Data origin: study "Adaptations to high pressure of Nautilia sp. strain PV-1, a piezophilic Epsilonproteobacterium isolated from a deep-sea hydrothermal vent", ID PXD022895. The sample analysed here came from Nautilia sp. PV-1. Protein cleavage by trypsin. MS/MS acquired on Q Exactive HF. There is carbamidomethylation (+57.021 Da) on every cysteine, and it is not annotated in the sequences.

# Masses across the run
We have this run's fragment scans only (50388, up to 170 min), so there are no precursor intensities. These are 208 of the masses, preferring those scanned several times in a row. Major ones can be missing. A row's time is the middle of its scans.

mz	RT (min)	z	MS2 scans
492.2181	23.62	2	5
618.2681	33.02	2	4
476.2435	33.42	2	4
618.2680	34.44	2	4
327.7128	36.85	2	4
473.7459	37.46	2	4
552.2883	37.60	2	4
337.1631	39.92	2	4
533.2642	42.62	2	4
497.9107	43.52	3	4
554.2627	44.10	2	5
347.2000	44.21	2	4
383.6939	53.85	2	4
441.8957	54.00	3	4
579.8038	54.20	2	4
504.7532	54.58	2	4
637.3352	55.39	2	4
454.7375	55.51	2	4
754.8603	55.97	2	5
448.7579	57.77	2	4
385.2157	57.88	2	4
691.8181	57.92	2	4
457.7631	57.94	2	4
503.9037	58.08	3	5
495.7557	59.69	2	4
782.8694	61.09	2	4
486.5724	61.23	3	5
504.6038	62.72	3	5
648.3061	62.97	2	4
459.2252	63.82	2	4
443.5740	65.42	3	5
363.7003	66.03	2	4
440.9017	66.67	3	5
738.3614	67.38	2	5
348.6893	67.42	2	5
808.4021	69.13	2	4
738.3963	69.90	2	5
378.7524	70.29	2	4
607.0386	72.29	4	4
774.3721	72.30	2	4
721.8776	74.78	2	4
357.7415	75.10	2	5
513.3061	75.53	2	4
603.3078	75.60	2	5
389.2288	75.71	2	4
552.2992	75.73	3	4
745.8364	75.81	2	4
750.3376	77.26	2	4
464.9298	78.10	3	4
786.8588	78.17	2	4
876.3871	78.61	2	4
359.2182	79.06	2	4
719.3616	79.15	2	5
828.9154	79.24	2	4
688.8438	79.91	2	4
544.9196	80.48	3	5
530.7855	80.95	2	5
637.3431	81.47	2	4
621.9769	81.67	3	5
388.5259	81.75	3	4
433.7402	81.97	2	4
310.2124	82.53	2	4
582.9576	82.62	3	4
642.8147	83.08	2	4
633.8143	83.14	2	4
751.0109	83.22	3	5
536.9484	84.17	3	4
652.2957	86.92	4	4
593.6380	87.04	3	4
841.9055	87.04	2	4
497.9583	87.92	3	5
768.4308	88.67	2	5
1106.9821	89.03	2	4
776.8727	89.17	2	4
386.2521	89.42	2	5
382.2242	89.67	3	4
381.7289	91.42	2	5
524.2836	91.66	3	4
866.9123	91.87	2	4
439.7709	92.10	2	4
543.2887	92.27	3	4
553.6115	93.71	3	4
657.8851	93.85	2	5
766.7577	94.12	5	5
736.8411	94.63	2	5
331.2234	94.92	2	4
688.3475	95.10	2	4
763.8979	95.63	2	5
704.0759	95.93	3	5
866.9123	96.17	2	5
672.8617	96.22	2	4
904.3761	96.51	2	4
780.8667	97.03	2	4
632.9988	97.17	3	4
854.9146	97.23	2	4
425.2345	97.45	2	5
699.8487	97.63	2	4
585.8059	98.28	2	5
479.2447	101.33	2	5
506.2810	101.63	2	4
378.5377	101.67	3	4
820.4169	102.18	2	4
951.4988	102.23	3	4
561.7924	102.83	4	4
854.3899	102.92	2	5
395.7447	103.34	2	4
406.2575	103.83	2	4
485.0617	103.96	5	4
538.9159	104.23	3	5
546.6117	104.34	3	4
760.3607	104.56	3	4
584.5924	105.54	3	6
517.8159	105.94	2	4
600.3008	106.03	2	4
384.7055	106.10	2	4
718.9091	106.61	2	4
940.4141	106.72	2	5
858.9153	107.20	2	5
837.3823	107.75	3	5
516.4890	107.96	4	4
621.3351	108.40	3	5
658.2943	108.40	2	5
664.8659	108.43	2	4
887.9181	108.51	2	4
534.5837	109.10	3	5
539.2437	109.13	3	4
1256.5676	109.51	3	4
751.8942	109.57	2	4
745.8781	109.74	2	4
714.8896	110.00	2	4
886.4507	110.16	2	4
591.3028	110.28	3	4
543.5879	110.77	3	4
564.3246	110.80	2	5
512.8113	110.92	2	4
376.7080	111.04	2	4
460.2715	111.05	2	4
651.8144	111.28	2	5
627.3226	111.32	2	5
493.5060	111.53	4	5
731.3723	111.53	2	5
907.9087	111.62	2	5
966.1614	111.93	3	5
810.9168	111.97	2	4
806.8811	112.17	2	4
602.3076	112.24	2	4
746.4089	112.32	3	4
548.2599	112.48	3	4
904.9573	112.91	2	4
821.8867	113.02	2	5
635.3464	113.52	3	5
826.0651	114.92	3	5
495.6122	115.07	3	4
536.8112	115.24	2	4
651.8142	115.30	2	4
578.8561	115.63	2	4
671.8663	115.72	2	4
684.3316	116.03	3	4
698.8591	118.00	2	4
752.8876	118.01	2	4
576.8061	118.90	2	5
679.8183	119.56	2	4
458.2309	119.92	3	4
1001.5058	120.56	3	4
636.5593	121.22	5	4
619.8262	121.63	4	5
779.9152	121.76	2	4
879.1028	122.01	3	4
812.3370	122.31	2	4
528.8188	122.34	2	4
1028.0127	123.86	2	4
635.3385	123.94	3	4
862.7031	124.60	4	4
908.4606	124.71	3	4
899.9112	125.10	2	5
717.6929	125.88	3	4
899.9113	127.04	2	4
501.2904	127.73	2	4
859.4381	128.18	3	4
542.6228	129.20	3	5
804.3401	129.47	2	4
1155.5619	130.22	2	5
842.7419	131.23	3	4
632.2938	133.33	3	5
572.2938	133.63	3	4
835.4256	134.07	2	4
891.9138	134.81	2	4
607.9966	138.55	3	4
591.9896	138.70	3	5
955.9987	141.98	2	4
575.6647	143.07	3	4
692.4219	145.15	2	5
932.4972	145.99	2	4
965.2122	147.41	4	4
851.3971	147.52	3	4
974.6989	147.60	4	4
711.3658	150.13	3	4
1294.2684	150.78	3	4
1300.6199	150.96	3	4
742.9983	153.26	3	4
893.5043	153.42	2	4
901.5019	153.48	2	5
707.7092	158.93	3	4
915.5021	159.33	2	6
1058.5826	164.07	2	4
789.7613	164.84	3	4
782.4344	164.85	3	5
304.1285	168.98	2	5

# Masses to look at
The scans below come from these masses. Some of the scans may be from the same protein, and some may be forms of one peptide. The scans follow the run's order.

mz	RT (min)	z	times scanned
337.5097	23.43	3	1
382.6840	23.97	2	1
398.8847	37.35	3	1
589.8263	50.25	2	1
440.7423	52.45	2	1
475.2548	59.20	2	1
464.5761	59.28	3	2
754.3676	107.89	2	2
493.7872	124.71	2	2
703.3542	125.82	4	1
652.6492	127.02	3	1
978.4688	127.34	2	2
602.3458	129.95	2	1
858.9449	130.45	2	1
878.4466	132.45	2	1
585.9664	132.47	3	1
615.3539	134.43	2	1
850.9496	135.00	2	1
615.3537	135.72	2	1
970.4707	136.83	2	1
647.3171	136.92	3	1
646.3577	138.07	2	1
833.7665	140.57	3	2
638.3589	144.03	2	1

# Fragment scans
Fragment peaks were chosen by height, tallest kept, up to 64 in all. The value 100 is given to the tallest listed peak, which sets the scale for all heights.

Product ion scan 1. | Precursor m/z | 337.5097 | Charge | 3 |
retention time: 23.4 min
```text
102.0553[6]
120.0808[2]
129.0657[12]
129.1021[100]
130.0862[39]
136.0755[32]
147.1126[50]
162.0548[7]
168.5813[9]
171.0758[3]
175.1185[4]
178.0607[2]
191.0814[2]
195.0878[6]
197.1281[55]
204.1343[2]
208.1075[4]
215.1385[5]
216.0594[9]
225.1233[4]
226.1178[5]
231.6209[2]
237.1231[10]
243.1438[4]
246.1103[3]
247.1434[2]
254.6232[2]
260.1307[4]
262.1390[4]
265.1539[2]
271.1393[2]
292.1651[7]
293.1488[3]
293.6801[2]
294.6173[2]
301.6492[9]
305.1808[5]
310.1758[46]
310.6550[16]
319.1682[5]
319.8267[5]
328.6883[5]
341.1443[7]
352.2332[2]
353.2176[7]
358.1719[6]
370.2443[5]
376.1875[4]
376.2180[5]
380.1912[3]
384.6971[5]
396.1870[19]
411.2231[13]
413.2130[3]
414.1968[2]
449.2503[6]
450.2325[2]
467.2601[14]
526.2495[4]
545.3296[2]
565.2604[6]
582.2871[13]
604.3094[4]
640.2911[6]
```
Peptide call: EIKNDTYK - 99%
Protein: D-3-phosphoglycerate dehydrogenase (serA, B9L9K8, Nautilia profundicola)
Fragment annotation: a1 (102.06) | y1-H2O (129.10) | y1-NH3 (130.09) | Y immonium (136.08) | y1 (147.11) | a2 (215.14) | b2-H2O (225.12) | int. KN (243.14) | y4-H2O 2+ (254.62) | y2-H2O (292.17) | y2-NH3 (293.15) | y2 (310.18) | b3-H2O (353.22) | int. KND (358.17) | y6-NH3 2+ (376.19) | y6 2+ (384.70) | y3 (411.22) | b4-H2O (467.26) | y4 (526.25) | b5-H2O (582.29) | y5 (640.29)

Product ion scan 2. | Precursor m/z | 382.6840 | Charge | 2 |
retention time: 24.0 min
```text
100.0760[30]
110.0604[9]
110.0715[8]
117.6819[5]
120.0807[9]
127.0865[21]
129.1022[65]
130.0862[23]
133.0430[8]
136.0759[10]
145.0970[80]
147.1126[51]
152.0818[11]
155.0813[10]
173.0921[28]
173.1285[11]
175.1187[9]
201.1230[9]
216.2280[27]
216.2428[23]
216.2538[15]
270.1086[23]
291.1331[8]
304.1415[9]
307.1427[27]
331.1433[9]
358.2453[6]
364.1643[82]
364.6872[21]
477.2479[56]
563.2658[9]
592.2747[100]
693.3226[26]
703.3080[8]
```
Peptide call: ATDLGCK - 99%
Protein: D-3-phosphoglycerate dehydrogenase (serA, B9L9K8, Nautilia profundicola)
Fragment annotation: y1-H2O (129.10) | y1-NH3 (130.09) | C(cam) immonium (133.04) | a2 (145.10) | y1 (147.11) | b2-H2O (155.08) | b2 (173.09) | b3-H2O (270.11) | y2 (307.14) | int. LGC (331.14) | y3 (364.16) | y4 (477.25) | y5 (592.27) | y6 (693.32)

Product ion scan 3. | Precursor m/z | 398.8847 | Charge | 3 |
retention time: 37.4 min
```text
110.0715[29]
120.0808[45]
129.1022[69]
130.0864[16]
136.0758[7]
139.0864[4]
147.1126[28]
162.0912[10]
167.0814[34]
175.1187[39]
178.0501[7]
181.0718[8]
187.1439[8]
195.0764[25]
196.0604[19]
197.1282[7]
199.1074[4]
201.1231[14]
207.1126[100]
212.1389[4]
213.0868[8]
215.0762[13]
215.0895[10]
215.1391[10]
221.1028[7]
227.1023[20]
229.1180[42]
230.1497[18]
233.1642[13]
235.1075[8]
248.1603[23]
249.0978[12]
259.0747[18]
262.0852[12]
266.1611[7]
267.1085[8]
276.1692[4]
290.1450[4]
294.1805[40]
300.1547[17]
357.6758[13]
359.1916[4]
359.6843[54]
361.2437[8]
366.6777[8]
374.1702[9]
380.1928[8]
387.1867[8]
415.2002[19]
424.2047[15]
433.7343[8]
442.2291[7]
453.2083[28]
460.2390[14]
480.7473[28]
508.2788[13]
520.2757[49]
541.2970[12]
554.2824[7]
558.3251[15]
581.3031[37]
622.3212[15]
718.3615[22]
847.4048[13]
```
Peptide call: TKETINM(ox)ITK - 90%
Protein: D-3-phosphoglycerate dehydrogenase (serA, B9L9K8, Nautilia profundicola)
Fragment annotation: y1-H2O (129.10) | y1-NH3 (130.09) | y1 (147.11) | b2-H2O (212.14) | b2 (230.15) | y2 (248.16) | b3 (359.19) | y3 (361.24) | b4-H2O (442.23) | b4 (460.24) | y4 (508.28) | y5-CH4SO (558.33) | y5 (622.32)

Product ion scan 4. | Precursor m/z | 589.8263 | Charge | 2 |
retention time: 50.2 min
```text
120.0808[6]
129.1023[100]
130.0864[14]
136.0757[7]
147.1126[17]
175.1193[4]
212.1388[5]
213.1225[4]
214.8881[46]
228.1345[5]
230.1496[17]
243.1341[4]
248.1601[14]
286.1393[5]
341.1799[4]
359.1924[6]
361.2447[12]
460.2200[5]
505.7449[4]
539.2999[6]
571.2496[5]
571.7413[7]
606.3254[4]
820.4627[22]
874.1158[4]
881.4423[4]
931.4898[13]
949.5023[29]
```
Against scan 3, this peptide measures about 15.99 Da lighter. Recurring here: that scan's b2, b3, y1, y2 and y3. Moved by the same mass: that scan's y5 to 606.33.
Peptide call: TKETINMITK - 99%
Protein: D-3-phosphoglycerate dehydrogenase (serA, B9L9K8, Nautilia profundicola)
Fragment annotation: y1-H2O (129.10) | y1-NH3 (130.09) | y1 (147.11) | b2-H2O (212.14) | b2-NH3 (213.12) | int. IN (228.13) | b2 (230.15) | y2 (248.16) | b3-H2O (341.18) | b3 (359.19) | y3 (361.24) | int. TINM (460.22) | y9 2+ (539.30) | y5 (606.33) | y7 (820.46) | b8 (931.49) | y8 (949.50)

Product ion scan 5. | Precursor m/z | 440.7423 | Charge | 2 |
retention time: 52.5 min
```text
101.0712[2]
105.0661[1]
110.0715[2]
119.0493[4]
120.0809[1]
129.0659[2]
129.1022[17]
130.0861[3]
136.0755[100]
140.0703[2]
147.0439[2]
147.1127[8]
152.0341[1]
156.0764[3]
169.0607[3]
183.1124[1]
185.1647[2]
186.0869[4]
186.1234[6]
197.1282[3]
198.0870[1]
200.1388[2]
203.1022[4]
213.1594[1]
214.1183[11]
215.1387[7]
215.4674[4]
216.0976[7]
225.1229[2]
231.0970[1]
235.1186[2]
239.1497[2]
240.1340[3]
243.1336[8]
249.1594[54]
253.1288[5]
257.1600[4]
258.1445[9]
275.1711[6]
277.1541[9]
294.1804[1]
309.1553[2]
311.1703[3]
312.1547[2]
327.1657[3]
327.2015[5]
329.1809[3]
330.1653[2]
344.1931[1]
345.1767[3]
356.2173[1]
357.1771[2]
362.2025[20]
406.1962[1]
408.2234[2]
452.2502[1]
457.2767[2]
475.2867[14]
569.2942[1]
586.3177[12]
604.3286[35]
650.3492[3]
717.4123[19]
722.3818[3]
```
Peptide call: YLELSQK - 99%
Protein: D-3-phosphoglycerate dehydrogenase (serA, B9L9K8, Nautilia profundicola)
Fragment annotation: Q immonium (101.07) | y1-H2O (129.10) | y1-NH3 (130.09) | Y immonium (136.08) | y1 (147.11) | int. SQ-H2O (198.09) | int. LE-CO (215.14) | int. SQ (216.10) | int. LE-H2O (225.12) | int. LE (243.13) | a2 (249.16) | y2-H2O (257.16) | y2-NH3 (258.14) | y2 (275.17) | b2 (277.15) | int. LSQ-H2O (311.17) | int. ELS-H2O (312.15) | int. LSQ (329.18) | int. ELS (330.17) | y3-H2O (344.19) | y3-NH3 (345.18) | int. LEL (356.22) | y3 (362.20) | b3 (406.20) | y4-H2O (457.28) | y4 (475.29) | y5-H2O (586.32) | y5 (604.33) | y6 (717.41)

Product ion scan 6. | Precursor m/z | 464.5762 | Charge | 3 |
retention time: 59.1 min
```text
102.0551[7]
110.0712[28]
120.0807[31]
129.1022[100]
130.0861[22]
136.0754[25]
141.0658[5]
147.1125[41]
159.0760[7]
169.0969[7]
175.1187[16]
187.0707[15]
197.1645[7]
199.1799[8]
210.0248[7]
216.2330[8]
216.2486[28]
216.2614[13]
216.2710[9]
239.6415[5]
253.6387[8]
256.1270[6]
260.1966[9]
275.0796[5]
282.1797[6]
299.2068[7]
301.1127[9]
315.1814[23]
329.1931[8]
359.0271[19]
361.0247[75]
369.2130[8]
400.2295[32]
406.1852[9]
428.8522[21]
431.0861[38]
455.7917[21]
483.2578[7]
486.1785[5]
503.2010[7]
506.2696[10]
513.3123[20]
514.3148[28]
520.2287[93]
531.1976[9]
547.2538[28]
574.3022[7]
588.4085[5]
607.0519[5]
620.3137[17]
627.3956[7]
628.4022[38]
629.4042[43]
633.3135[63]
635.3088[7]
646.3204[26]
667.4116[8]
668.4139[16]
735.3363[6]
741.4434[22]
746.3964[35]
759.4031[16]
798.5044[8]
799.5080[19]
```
Peptide call: M(ox)KDGVVLINCAR - 95%
Protein: D-3-phosphoglycerate dehydrogenase (serA, B9L9K8, Nautilia profundicola)
Fragment annotation: y1 (175.12) | y3 (406.19) | b5-CH4SO (483.26) | y4-NH3 (503.20) | y4 (520.23) | b5 (547.25) | y5 (633.31) | b6 (646.32) | y6 (746.40) | b7 (759.40)

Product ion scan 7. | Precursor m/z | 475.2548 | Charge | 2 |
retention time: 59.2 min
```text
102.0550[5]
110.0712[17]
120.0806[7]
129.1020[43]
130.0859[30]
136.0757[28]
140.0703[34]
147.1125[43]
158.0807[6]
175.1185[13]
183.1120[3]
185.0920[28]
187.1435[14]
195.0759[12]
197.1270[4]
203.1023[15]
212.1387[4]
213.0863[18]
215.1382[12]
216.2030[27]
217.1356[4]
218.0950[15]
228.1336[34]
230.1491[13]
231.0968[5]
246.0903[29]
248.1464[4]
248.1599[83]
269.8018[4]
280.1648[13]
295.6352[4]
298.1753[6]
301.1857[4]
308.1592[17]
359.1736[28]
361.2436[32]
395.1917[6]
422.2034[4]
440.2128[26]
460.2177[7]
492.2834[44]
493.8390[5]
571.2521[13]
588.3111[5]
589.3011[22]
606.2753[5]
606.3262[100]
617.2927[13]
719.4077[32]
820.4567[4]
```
Compared with scan 4, this peptide measures about 229.14 Da lighter. The peaks in common include that scan's y1, y2, y3, y5 and y7.
Peptide call: ETINMITK - 99%
Protein: D-3-phosphoglycerate dehydrogenase (serA, B9L9K8, Nautilia profundicola)
Fragment annotation: a1 (102.06) | y1-H2O (129.10) | y1-NH3 (130.09) | y1 (147.11) | int. TI-CO (187.14) | int. TI-H2O (197.13) | a2 (203.10) | b2-H2O (213.09) | int. TI (215.14) | int. NM-CO (218.10) | int. IN (228.13) | y2-H2O (230.15) | b2 (231.10) | int. NM (246.09) | y2 (248.16) | int. INM (359.17) | y3 (361.24) | b4-H2O (440.21) | int. TINM (460.22) | y4 (492.28) | b5-H2O (571.25) | y5-H2O (588.31) | y5-NH3 (589.30) | y5 (606.33) | y6 (719.41) | y7 (820.46)

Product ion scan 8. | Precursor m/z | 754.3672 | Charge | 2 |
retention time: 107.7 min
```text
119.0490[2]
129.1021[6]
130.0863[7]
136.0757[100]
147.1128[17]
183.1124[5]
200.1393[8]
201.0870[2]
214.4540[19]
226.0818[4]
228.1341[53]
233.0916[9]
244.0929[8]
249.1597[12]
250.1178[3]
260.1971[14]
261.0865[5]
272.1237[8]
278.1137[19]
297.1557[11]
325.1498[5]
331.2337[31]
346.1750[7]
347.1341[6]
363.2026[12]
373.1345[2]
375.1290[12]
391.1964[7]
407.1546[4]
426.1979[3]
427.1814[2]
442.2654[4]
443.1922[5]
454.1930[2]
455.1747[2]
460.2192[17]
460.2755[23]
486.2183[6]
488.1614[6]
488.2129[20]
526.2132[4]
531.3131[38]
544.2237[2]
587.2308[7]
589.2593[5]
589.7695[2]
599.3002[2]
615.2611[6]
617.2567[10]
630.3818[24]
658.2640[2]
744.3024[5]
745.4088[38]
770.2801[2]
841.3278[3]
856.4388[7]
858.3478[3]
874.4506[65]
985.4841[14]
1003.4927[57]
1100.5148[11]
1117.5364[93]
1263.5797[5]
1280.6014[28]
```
Peptide call: GGLYNEEDVAEALK - 99%
Protein: D-3-phosphoglycerate dehydrogenase (serA, B9L9K8, Nautilia profundicola)
Fragment annotation: y1-H2O (129.10) | y1-NH3 (130.09) | Y immonium (136.08) | y1 (147.11) | a3 (200.14) | int. AE (201.09) | int. NE-H2O (226.08) | b3 (228.13) | int. NE (244.09) | int. YN-CO (250.12) | y2 (260.20) | int. AEA (272.12) | int. YN (278.11) | y3 (331.23) | a4 (363.20) | int. NEE (373.13) | b4 (391.20) | int. YNE (407.15) | y4-H2O (442.27) | y4 (460.28) | int. NEED (488.16) | b5-NH3 (488.21) | y5 (531.31) | b6-NH3 (617.26) | y6 (630.38) | y7 (745.41) | y8-H2O (856.44) | y8 (874.45) | y9-H2O (985.48) | y9 (1003.49) | y10-NH3 (1100.51) | y10 (1117.54) | y11-NH3 (1263.58) | y11 (1280.60)

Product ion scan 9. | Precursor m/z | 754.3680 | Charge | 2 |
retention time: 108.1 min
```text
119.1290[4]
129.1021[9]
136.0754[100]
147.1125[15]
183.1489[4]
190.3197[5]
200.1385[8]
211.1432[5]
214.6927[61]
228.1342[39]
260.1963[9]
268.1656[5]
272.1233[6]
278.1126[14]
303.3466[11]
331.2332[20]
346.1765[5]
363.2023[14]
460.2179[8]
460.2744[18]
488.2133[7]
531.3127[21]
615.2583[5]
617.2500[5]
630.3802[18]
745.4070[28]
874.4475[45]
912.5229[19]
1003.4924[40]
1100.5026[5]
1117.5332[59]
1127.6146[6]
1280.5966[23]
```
The same precursor as scan 8 and at about the same time. Shared peaks include that scan's y4, y5, y6, y7, y8, y9, y10 and y11.
Peptide call: GGLYNEEDVAEALK - 99%
Protein: D-3-phosphoglycerate dehydrogenase (serA, B9L9K8, Nautilia profundicola)
Fragment annotation: y1-H2O (129.10) | Y immonium (136.08) | y1 (147.11) | a3 (200.14) | b3 (228.13) | y2 (260.20) | int. AEA (272.12) | int. YN (278.11) | y3 (331.23) | y4 (460.27) | b5-NH3 (488.21) | y5 (531.31) | b6-NH3 (617.25) | y6 (630.38) | y7 (745.41) | y8 (874.45) | y9 (1003.49) | y10-NH3 (1100.50) | y10 (1117.53) | y11 (1280.60)

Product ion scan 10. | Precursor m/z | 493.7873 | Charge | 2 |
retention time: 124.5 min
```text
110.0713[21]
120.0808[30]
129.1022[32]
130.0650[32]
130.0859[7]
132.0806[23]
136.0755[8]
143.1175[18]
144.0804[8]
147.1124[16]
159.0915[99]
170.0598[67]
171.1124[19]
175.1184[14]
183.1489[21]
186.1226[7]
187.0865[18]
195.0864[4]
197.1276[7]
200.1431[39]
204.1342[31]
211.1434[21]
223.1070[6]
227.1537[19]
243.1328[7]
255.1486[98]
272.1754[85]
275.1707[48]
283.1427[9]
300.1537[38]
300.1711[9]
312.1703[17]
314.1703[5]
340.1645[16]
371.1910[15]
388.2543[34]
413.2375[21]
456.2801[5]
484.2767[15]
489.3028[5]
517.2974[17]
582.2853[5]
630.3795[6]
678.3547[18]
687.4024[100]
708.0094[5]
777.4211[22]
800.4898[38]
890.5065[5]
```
Peptide call: WLGIELAGK - 99%
Protein: D-3-phosphoglycerate dehydrogenase (serA, B9L9K8, Nautilia profundicola)
Fragment annotation: y1-H2O (129.10) | y1-NH3 (130.09) | int. LG-CO (143.12) | y1 (147.11) | W immonium (159.09) | int. LG (171.11) | y2-H2O (186.12) | y2 (204.13) | int. IE (243.13) | a2 (272.18) | y3 (275.17) | int. GIE (300.15) | b2 (300.17) | int. ELA (314.17) | int. ELAG (371.19) | y4 (388.25) | int. LGIE (413.24) | y5 (517.30) | y6 (630.38) | y7 (687.40) | y8 (800.49)

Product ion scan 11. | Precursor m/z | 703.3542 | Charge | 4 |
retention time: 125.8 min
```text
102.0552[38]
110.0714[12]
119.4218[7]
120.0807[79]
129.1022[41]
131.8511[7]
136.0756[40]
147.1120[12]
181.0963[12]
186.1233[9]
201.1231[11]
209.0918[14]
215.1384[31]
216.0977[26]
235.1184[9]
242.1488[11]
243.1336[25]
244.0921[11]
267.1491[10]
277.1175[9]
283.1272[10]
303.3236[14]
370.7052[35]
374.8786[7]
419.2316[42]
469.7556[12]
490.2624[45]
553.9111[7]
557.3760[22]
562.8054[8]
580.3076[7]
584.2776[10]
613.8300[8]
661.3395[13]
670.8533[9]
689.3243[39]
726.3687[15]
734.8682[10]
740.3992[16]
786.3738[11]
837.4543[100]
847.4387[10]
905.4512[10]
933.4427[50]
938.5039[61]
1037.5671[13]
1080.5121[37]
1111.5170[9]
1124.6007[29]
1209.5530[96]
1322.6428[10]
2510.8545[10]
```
Peptide call: EPLTEHPFFELENTSVTPHIGANTK picked at isotope +2 - 90%
Protein: D-3-phosphoglycerate dehydrogenase (serA, B9L9K8, Nautilia profundicola)
Fragment annotation: a1 (102.06) | H immonium (110.07) | F immonium (120.08) | y1-H2O (129.10) | y1 (147.11) | int. VT (201.12) | b2-H2O (209.09) | int. LT (215.14) | int. NT (216.10) | int. HP (235.12) | int. IGA (242.15) | int. EL (243.13) | int. EN (244.09) | int. FE (277.12) | y7 2+ (370.71) | y8 2+ (419.23) | y9 2+ (469.76) | y5 (490.26) | y11 2+ (562.81) | y13-H2O 2+ (661.34) | b6-H2O (689.32) | y14 2+ (734.87) | y7 (740.40) | b7-H2O (786.37) | y8 (837.45) | b8-H2O (933.44) | y9 (938.50) | y10 (1037.57) | b9-H2O (1080.51) | y11 (1124.60) | b10-H2O (1209.55) | b11-H2O (1322.64)

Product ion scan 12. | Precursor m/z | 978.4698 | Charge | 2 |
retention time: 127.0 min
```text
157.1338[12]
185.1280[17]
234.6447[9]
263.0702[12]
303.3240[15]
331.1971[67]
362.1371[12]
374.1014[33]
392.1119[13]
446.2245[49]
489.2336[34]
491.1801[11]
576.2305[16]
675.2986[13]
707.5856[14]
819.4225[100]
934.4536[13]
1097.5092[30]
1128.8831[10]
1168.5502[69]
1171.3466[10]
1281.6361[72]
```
Peptide call: ALEM(ox)DVIAYDPYIDPSK - 99%
Protein: D-3-phosphoglycerate dehydrogenase (serA, B9L9K8, Nautilia profundicola)
Fragment annotation: a2 (157.13) | b2 (185.13) | int. M(ox)D (263.07) | y3 (331.20) | int. M(ox)DV (362.14) | int. EM(ox)D-H2O (374.10) | int. EM(ox)D (392.11) | y4 (446.22) | int. DPYI (489.23) | int. EM(ox)DV (491.18) | b5 (576.23) | b6 (675.30) | y7 (819.42) | y8 (934.45) | y9 (1097.51) | y10 (1168.55) | y11 (1281.64)

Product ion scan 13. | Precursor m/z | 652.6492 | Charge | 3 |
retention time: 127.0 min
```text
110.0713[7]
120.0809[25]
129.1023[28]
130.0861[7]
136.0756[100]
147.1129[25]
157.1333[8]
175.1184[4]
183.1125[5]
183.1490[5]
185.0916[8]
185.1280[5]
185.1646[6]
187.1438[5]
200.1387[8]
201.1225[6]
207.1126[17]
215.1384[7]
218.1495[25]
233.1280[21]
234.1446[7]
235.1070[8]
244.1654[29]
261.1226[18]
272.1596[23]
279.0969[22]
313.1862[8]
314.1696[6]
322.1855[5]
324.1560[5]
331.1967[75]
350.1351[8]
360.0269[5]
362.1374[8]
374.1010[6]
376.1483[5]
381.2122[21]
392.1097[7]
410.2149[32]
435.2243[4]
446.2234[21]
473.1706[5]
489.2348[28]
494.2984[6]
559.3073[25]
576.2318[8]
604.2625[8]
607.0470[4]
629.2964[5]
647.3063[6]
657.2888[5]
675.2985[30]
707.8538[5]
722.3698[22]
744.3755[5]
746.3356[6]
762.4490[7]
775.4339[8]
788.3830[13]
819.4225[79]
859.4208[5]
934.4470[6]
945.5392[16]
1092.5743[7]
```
Same neutral mass as scan 12, at another charge and at about the same time. Shared peaks include scan 12's b2, b5, b6, y3, y4, y7 and y8.
Peptide call: ALEM(ox)DVIAYDPYIDPSK - 99%
Protein: D-3-phosphoglycerate dehydrogenase (serA, B9L9K8, Nautilia profundicola)
Fragment annotation: y1-H2O (129.10) | y1-NH3 (130.09) | Y immonium (136.08) | y1 (147.11) | a2 (157.13) | int. PS (185.09) | b2 (185.13) | int. AY-CO (207.11) | int. PY-CO (233.13) | y2 (234.14) | int. AY (235.11) | int. PY (261.12) | int. YD (279.10) | y3-H2O (313.19) | b3 (314.17) | y3 (331.20) | int. AYD (350.14) | int. M(ox)DV (362.14) | int. EM(ox)D-H2O (374.10) | int. YDP (376.15) | int. EM(ox)D (392.11) | y7 2+ (410.21) | y4 (446.22) | int. DPYI (489.23) | y5 (559.31) | b5 (576.23) | a6 (647.31) | b6-H2O (657.29) | b6 (675.30) | y6 (722.37) | b7 (788.38) | y7 (819.42) | b8 (859.42) | y8 (934.45)

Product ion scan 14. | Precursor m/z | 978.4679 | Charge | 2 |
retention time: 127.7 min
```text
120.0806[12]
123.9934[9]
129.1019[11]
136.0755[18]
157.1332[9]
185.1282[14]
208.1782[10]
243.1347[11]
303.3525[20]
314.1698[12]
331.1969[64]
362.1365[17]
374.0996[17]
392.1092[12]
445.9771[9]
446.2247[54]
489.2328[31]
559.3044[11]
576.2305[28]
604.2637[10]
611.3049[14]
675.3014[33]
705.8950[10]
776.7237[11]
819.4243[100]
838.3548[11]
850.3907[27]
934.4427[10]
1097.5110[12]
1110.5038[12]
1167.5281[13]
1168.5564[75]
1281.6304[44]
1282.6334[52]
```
Same precursor as scan 12. Recurring here: that scan's b6, y3, y4, y7, y8, y9, y10 and y11.
Peptide call: ALEM(ox)DVIAYDPYIDPSK - 99%
Protein: D-3-phosphoglycerate dehydrogenase (serA, B9L9K8, Nautilia profundicola)
Fragment annotation: y1-H2O (129.10) | Y immonium (136.08) | a2 (157.13) | b2 (185.13) | int. LE (243.13) | b3 (314.17) | y3 (331.20) | int. M(ox)DV (362.14) | int. EM(ox)D-H2O (374.10) | int. EM(ox)D (392.11) | y4 (446.22) | int. DPYI (489.23) | y5 (559.30) | b5 (576.23) | b6-CH4SO (611.30) | b6 (675.30) | y7 (819.42) | y8 (934.44) | y9 (1097.51) | y10 (1168.56) | y11 (1281.63) | y11 isotope (1282.63)

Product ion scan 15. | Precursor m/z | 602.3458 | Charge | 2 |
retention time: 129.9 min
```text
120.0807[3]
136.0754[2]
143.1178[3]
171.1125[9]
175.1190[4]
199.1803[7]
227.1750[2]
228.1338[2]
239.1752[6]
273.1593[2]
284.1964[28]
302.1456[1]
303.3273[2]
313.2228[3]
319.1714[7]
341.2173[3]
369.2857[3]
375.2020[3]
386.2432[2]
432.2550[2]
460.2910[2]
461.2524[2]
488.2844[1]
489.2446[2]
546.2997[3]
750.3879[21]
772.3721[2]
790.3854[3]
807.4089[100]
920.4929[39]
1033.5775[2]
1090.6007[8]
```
Peptide call: LGIIGFGNIGSR - 99%
Protein: D-3-phosphoglycerate dehydrogenase (serA, B9L9K8, Nautilia profundicola)
Fragment annotation: F immonium (120.08) | a2 (143.12) | b2 (171.11) | y1 (175.12) | int. II-CO (199.18) | int. II (227.18) | int. NI (228.13) | b3 (284.20) | y3-NH3 (302.15) | y3 (319.17) | int. GIIG (341.22) | int. IGFG (375.20) | y4 (432.26) | y5 (546.30) | y7 (750.39) | y8-NH3 (790.39) | y8 (807.41) | y9 (920.49) | y10 (1033.58) | y11 (1090.60)

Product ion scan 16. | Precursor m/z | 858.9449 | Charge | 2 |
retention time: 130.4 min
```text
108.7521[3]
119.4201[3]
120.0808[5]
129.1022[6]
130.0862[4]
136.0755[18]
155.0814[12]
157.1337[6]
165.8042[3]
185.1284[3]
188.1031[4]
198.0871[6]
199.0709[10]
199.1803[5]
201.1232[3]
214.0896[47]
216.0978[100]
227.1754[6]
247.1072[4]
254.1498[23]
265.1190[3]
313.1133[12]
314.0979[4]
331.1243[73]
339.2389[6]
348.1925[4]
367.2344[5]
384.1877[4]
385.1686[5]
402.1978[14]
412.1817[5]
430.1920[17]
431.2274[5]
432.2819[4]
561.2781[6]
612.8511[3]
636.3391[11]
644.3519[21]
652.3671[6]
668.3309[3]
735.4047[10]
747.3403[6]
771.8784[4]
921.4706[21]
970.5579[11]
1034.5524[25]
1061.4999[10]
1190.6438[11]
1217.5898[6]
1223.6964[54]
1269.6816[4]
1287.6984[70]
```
Peptide call: NTDVPGVIGEVGM(ox)TLAK - 99%
Protein: D-3-phosphoglycerate dehydrogenase (serA, B9L9K8, Nautilia profundicola)
Fragment annotation: y1-H2O (129.10) | y1-NH3 (130.09) | int. PG (155.08) | int. LA-CO (157.13) | int. LA (185.13) | a2 (188.10) | b2-H2O (198.09) | b2-NH3 (199.07) | y2-NH3 (201.12) | b2 (216.10) | int. VPG (254.15) | b3-H2O (313.11) | b3-NH3 (314.10) | b3 (331.12) | int. PGVI (367.23) | a4 (402.20) | b4-H2O (412.18) | b4 (430.19) | y4 (432.28) | y6 (636.34) | y13 2+ (644.35) | y7 (735.40) | y9 (921.47) | y10-CH4SO (970.56) | y10 (1034.55) | y12 (1190.64) | y13-CH4SO (1223.70) | y13-H2O (1269.68) | y13 (1287.70)

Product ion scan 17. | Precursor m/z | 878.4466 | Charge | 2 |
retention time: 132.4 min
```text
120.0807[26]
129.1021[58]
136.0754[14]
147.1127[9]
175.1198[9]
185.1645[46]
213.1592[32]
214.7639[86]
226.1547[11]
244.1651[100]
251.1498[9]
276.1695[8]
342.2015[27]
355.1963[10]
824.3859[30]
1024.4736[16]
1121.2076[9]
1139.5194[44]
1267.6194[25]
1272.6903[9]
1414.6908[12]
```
Peptide call: IVEFKDFDLEFEPK - 90%
Protein: D-3-phosphoglycerate dehydrogenase (serA, B9L9K8, Nautilia profundicola)
Fragment annotation: F immonium (120.08) | y1-H2O (129.10) | y1 (147.11) | a2 (185.16) | b2 (213.16) | y2-H2O (226.15) | y2 (244.17) | int. FK (276.17) | b3 (342.20) | y3-H2O (355.20) | y9 (1139.52) | y10 (1267.62) | y11 (1414.69)

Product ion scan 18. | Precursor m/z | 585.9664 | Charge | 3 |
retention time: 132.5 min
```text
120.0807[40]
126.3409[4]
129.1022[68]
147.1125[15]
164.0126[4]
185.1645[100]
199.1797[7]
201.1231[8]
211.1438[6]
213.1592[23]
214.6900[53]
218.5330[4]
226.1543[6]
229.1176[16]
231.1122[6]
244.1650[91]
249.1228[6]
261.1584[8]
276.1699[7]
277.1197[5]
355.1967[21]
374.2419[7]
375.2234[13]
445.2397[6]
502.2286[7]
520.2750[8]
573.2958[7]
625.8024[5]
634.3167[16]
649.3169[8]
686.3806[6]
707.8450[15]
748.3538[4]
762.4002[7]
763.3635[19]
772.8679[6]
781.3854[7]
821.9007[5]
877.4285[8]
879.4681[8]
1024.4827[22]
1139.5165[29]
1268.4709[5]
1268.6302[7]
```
Same neutral mass as scan 17, at another charge and at about the same time. The peaks in common include scan 17's b2, y1, y2 and y9.
Peptide call: IVEFKDFDLEFEPK - 99%
Protein: D-3-phosphoglycerate dehydrogenase (serA, B9L9K8, Nautilia profundicola)
Fragment annotation: F immonium (120.08) | y1-H2O (129.10) | y1 (147.11) | a2 (185.16) | int. VE-CO (201.12) | b2 (213.16) | y2-H2O (226.15) | int. VE (229.12) | y2 (244.17) | int. EF-CO (249.12) | int. FK (276.17) | int. EF (277.12) | y3-H2O (355.20) | y4 (520.28) | y10-NH3 2+ (625.80) | y10 2+ (634.32) | y5 (649.32) | y11 2+ (707.85) | b12-NH3 2+ (748.35) | y6 (762.40) | y12-H2O 2+ (763.36) | y13 2+ (821.90) | y7 (877.43) | y9 (1139.52)
Probably mixed in: LFLIIGAPGSGK, charge 2, m/z 586.86; its peaks: b2 (261.16) | b3 (374.24) | y5 (445.24) | y7 (573.30) | y8 (686.38)

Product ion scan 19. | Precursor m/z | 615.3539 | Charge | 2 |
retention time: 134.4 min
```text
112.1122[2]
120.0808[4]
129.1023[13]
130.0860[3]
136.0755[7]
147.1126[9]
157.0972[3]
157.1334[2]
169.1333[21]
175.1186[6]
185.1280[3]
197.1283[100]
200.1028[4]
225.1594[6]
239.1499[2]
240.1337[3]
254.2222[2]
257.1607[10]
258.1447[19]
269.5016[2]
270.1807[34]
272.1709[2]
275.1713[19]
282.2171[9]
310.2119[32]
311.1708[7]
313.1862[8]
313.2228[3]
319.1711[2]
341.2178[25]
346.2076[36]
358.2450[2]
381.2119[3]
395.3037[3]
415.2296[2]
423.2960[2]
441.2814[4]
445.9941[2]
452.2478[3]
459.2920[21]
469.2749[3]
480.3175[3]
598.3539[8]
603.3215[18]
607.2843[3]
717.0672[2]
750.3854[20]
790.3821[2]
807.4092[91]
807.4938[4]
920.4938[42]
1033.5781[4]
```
Against scan 15, this peptide measures about 26.02 Da heavier. Recurring here: scan 15's y1, y3, y7, y8, y9 and y10. Moved by the same mass: that scan's b2 to 197.13, b3 to 310.21.
Peptide call: (+26)-LGIIGFGNIGSR - 85%
Protein: D-3-phosphoglycerate dehydrogenase (serA, B9L9K8, Nautilia profundicola)
Fragment annotation: a1 (112.11) | F immonium (120.08) | a2 (169.13) | y1 (175.12) | b2 (197.13) | int. IGS-H2O (240.13) | int. IGS (258.14) | a3 (282.22) | b3 (310.21) | y3 (319.17) | int. GIIG (341.22) | a4 (395.30) | y4-NH3 (415.23) | b4 (423.30) | b5 (480.32) | y6 (603.32) | y7 (750.39) | y8-NH3 (790.38) | y8 (807.41) | y9 (920.49) | y10 (1033.58)

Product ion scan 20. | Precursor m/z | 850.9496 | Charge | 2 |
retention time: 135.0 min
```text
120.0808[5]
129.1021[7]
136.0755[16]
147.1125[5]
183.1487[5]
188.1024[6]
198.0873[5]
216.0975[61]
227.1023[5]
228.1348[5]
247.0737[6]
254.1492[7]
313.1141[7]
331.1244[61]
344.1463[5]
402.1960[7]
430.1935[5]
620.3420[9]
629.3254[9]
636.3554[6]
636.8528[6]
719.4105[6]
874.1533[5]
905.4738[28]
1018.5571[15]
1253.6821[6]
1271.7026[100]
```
Compared with scan 16, the neutral mass is about 15.99 Da lighter. The peaks in common include scan 16's b2, b3 and b4. Moved by the same mass: that scan's y6 to 620.34, y7 to 719.41, y9 to 905.47, y10 to 1018.56, y13 to 1271.70.
Peptide call: NTDVPGVIGEVGMTLAK - 99%
Protein: D-3-phosphoglycerate dehydrogenase (serA, B9L9K8, Nautilia profundicola)
Fragment annotation: y1-H2O (129.10) | y1 (147.11) | a2 (188.10) | b2-H2O (198.09) | b2 (216.10) | int. VPG (254.15) | b3-H2O (313.11) | b3 (331.12) | a4 (402.20) | b4 (430.19) | y6 (620.34) | y13 2+ (636.36) | y13 2+ isotope (636.85) | y7 (719.41) | y9 (905.47) | y10 (1018.56) | y13-H2O (1253.68) | y13 (1271.70)

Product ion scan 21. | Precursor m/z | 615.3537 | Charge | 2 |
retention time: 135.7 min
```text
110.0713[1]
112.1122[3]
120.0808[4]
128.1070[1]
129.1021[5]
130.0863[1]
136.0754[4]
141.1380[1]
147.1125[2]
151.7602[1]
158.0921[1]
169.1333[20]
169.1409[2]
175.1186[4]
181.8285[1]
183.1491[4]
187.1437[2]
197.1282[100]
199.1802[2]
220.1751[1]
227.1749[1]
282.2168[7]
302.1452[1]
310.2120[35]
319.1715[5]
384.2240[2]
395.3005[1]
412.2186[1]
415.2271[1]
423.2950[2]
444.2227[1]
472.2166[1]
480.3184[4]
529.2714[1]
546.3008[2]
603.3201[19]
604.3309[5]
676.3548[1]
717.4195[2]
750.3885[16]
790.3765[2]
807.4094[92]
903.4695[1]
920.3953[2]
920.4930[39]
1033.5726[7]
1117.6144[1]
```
Same precursor as scan 19. Recurring here: scan 19's b5, y1, y3, y6, y7, y8, y9 and y10.
Peptide call: (+26)-LGIIGFGNIGSR - 90%
Protein: D-3-phosphoglycerate dehydrogenase (serA, B9L9K8, Nautilia profundicola)
Fragment annotation: a1 (112.11) | F immonium (120.08) | y1-NH3 (158.09) | a2 (169.13) | y1 (175.12) | b2 (197.13) | int. II-CO (199.18) | int. II (227.17) | a3 (282.22) | y3-NH3 (302.15) | b3 (310.21) | y3 (319.17) | a4 (395.30) | y4-NH3 (415.23) | b4 (423.30) | b5 (480.32) | y5-NH3 (529.27) | y5 (546.30) | y6 (603.32) | y7 (750.39) | y8-NH3 (790.38) | y8 (807.41) | y9-NH3 (903.47) | y9 (920.49) | y10 (1033.57)

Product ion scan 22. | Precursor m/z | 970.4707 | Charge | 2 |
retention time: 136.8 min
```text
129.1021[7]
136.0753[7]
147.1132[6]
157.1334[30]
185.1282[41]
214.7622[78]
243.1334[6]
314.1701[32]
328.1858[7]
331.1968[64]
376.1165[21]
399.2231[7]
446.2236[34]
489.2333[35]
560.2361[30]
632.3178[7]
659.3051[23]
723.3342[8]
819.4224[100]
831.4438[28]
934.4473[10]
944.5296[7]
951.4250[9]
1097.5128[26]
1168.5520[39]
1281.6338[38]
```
Compared with scan 14, the neutral mass is about 15.99 Da lighter. Shared peaks include scan 14's b3, y3, y4, y7, y8, y9, y10 and y11. Moved by the same mass: scan 14's b5 to 560.24, b6 to 659.31.
Peptide call: ALEMDVIAYDPYIDPSK - 99%
Protein: D-3-phosphoglycerate dehydrogenase (serA, B9L9K8, Nautilia profundicola)
Fragment annotation: y1-H2O (129.10) | Y immonium (136.08) | y1 (147.11) | a2 (157.13) | b2 (185.13) | int. LE (243.13) | b3 (314.17) | int. DVI (328.19) | y3 (331.20) | int. EMD (376.12) | int. DVIA (399.22) | y4 (446.22) | int. DPYI (489.23) | b5 (560.24) | y11-H2O 2+ (632.32) | b6 (659.31) | y7 (819.42) | y8 (934.45) | y9 (1097.51) | y10 (1168.55) | y11 (1281.63)

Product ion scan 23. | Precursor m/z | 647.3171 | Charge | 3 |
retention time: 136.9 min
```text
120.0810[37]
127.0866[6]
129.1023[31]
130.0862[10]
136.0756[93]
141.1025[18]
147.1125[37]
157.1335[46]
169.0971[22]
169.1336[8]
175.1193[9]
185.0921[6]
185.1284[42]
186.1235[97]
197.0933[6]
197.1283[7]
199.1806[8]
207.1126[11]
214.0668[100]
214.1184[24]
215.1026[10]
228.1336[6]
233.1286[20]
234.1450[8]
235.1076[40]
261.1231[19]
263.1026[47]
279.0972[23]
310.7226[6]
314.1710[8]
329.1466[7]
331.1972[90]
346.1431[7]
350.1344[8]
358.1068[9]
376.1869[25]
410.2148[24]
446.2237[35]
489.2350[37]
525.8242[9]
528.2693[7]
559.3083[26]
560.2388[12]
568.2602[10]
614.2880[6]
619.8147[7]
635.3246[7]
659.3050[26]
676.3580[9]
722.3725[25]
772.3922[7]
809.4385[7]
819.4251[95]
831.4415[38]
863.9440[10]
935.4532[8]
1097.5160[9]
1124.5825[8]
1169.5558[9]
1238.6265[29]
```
The same neutral mass as scan 22, at another charge and at about the same time. The peaks in common include that scan's b3, b5, b6, y1, y3, y4, y7 and y9.
Peptide call: ALEMDVIAYDPYIDPSK - 99%
Protein: D-3-phosphoglycerate dehydrogenase (serA, B9L9K8, Nautilia profundicola)
Fragment annotation: y1-H2O (129.10) | y1-NH3 (130.09) | Y immonium (136.08) | y1 (147.11) | a2 (157.13) | int. PS (185.09) | b2 (185.13) | int. AY-CO (207.11) | y4-NH3 2+ (215.10) | int. PY-CO (233.13) | y2 (234.15) | int. AY (235.11) | int. PY (261.12) | int. YD (279.10) | b3 (314.17) | y3 (331.20) | int. MDV (346.14) | int. AYD (350.13) | y7 2+ (410.21) | y4 (446.22) | int. DPYI (489.24) | y5 (559.31) | b5 (560.24) | b6 (659.31) | y6 (722.37) | b7 (772.39) | y7 (819.43) | y9 (1097.52)
Probably mixed in: NVDFLLNSDILKEYEK, charge 3, m/z 647.34; its peaks: b2 (214.12) | b3 (329.15) | y4 (568.26) | y6 (809.44) | y9 (1124.58) | y10 (1238.63)

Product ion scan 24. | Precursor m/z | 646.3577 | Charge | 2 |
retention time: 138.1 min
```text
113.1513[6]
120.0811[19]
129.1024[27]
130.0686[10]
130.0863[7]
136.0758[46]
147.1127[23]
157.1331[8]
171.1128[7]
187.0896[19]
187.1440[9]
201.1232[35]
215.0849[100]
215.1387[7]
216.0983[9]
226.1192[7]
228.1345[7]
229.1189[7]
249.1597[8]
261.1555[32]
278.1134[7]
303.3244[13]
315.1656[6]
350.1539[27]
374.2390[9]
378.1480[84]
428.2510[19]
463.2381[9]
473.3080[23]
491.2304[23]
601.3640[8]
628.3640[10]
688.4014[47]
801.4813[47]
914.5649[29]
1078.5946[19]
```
Peptide call: (+26)-MGYILSQVINK - 90%
Protein: D-3-phosphoglycerate dehydrogenase (serA, B9L9K8, Nautilia profundicola)
Fragment annotation: y1-H2O (129.10) | a1 (130.07) | y1-NH3 (130.09) | Y immonium (136.08) | y1 (147.11) | a2 (187.09) | int. LS (201.12) | b2 (215.08) | int. SQ (216.10) | int. QV (228.13) | y2 (261.16) | int. SQV (315.17) | a3 (350.15) | y3 (374.24) | b3 (378.15) | int. LSQV (428.25) | a4 (463.24) | y4 (473.31) | b4 (491.23) | y5 (601.36) | y6 (688.40) | y7 (801.48) | y8 (914.56)

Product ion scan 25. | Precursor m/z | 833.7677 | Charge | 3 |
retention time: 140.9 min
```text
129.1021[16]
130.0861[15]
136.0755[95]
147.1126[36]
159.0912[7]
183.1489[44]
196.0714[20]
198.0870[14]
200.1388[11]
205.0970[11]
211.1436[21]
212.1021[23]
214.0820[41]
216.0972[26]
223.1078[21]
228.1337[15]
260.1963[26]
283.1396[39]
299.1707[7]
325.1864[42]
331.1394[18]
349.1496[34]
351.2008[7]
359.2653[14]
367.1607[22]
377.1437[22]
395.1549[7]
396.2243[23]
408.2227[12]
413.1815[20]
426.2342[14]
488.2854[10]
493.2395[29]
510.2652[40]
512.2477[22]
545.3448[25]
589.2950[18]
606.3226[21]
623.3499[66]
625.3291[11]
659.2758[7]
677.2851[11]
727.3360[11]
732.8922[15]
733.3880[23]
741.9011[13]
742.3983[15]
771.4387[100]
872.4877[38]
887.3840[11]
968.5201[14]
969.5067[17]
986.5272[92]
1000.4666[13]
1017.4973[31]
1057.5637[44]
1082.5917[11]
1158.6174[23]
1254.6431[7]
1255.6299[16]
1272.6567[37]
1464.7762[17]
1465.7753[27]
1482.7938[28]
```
Peptide call: GSSYPNALNLPINTANTPEWVIK - 99%
Protein: D-3-phosphoglycerate dehydrogenase (serA, B9L9K8, Nautilia profundicola)
Fragment annotation: y1-H2O (129.10) | y1-NH3 (130.09) | Y immonium (136.08) | y1 (147.11) | W immonium (159.09) | int. LP-CO (183.15) | int. NT-H2O (198.09) | int. LN-CO (200.14) | int. LP (211.14) | int. PN (212.10) | b3-H2O (214.08) | int. NT (216.10) | int. LN (228.13) | y2 (260.20) | int. PNA (283.14) | int. NAL (299.17) | int. NLP (325.19) | y3 (359.27) | a4 (367.16) | b4-H2O (377.14) | b4 (395.15) | int. PNAL (396.22) | int. PEW (413.18) | int. PINT (426.23) | int. PNALN (510.27) | int. PEWV (512.25) | y4 (545.34) | int. PNALNL (623.35) | int. PEWVI (625.33) | b7-H2O (659.28) | b7 (677.29) | y13-H2O 2+ (732.89) | y13-NH3 2+ (733.39) | y13 2+ (741.90) | y13 2+ isotope (742.40) | y6 (771.44) | y7 (872.49) | b9-NH3 (887.38) | y8-H2O (968.52) | y8-NH3 (969.51) | y8 (986.53) | b10-NH3 (1000.47) | b10 (1017.50) | y9 (1057.56) | y10 (1158.62) | y11-H2O (1254.64) | y11-NH3 (1255.63) | y11 (1272.66) | y13-H2O (1464.78) | y13-NH3 (1465.78) | y13 (1482.79)

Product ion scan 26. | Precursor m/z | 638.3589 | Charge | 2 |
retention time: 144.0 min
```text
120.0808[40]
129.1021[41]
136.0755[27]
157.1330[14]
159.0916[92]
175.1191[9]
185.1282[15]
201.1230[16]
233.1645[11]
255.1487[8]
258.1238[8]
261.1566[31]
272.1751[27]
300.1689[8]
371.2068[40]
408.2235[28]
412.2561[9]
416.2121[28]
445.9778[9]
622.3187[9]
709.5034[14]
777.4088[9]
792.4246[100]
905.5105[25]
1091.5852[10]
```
Peptide call: IAWLGIDVFNK - 99%
Protein: D-3-phosphoglycerate dehydrogenase (serA, B9L9K8, Nautilia profundicola)
Fragment annotation: F immonium (120.08) | y1-H2O (129.10) | a2 (157.13) | W immonium (159.09) | b2 (185.13) | int. AW (258.12) | y2 (261.16) | int. WL-CO (272.18) | int. WL (300.17) | b3 (371.21) | y3 (408.22) | y5 (622.32) | y7 (792.42) | y8 (905.51) | y9 (1091.59)

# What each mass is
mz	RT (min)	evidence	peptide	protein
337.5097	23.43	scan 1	EIKNDTYK	serA
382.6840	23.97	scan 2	ATDLGCK	serA
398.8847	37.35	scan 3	TKETINM(ox)ITK	serA
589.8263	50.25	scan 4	TKETINMITK	serA
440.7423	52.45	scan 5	YLELSQK	serA
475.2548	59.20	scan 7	ETINMITK	serA
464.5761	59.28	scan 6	M(ox)KDGVVLINCAR	serA
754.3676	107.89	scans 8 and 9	GGLYNEEDVAEALK	serA
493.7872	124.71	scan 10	WLGIELAGK	serA
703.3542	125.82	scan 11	EPLTEHPFFELENTSVTPHIGANTK picked at isotope +2	serA
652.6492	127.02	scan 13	ALEM(ox)DVIAYDPYIDPSK	serA
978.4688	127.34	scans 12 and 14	ALEM(ox)DVIAYDPYIDPSK	serA
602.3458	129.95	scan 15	LGIIGFGNIGSR	serA
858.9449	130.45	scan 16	NTDVPGVIGEVGM(ox)TLAK	serA
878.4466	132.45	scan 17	IVEFKDFDLEFEPK	serA
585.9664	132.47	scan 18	IVEFKDFDLEFEPK	serA
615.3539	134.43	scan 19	(+26)-LGIIGFGNIGSR	serA
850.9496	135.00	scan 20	NTDVPGVIGEVGMTLAK	serA
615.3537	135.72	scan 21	(+26)-LGIIGFGNIGSR	serA
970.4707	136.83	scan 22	ALEMDVIAYDPYIDPSK	serA
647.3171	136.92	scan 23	ALEMDVIAYDPYIDPSK	serA
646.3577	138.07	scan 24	(+26)-MGYILSQVINK	serA
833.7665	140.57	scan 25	GSSYPNALNLPINTANTPEWVIK	serA
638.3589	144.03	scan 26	IAWLGIDVFNK	serA

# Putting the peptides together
- Scans 1, 2, 3, 4, 5, 6, 7, 8, 9, 10, 11, 12, 13, 14, 15, 16, 17, 18, 19, 20, 21, 22, 23, 24, 25 and 26: 16 peptides of D-3-phosphoglycerate dehydrogenase (serA, B9L9K8, Nautilia profundicola). These scans cover residues 134-142, 144-155, 162-185, 206-215, 221-246, 250-285, 305-345, 401-408, 435-448 and 456-472 of its 522 residues.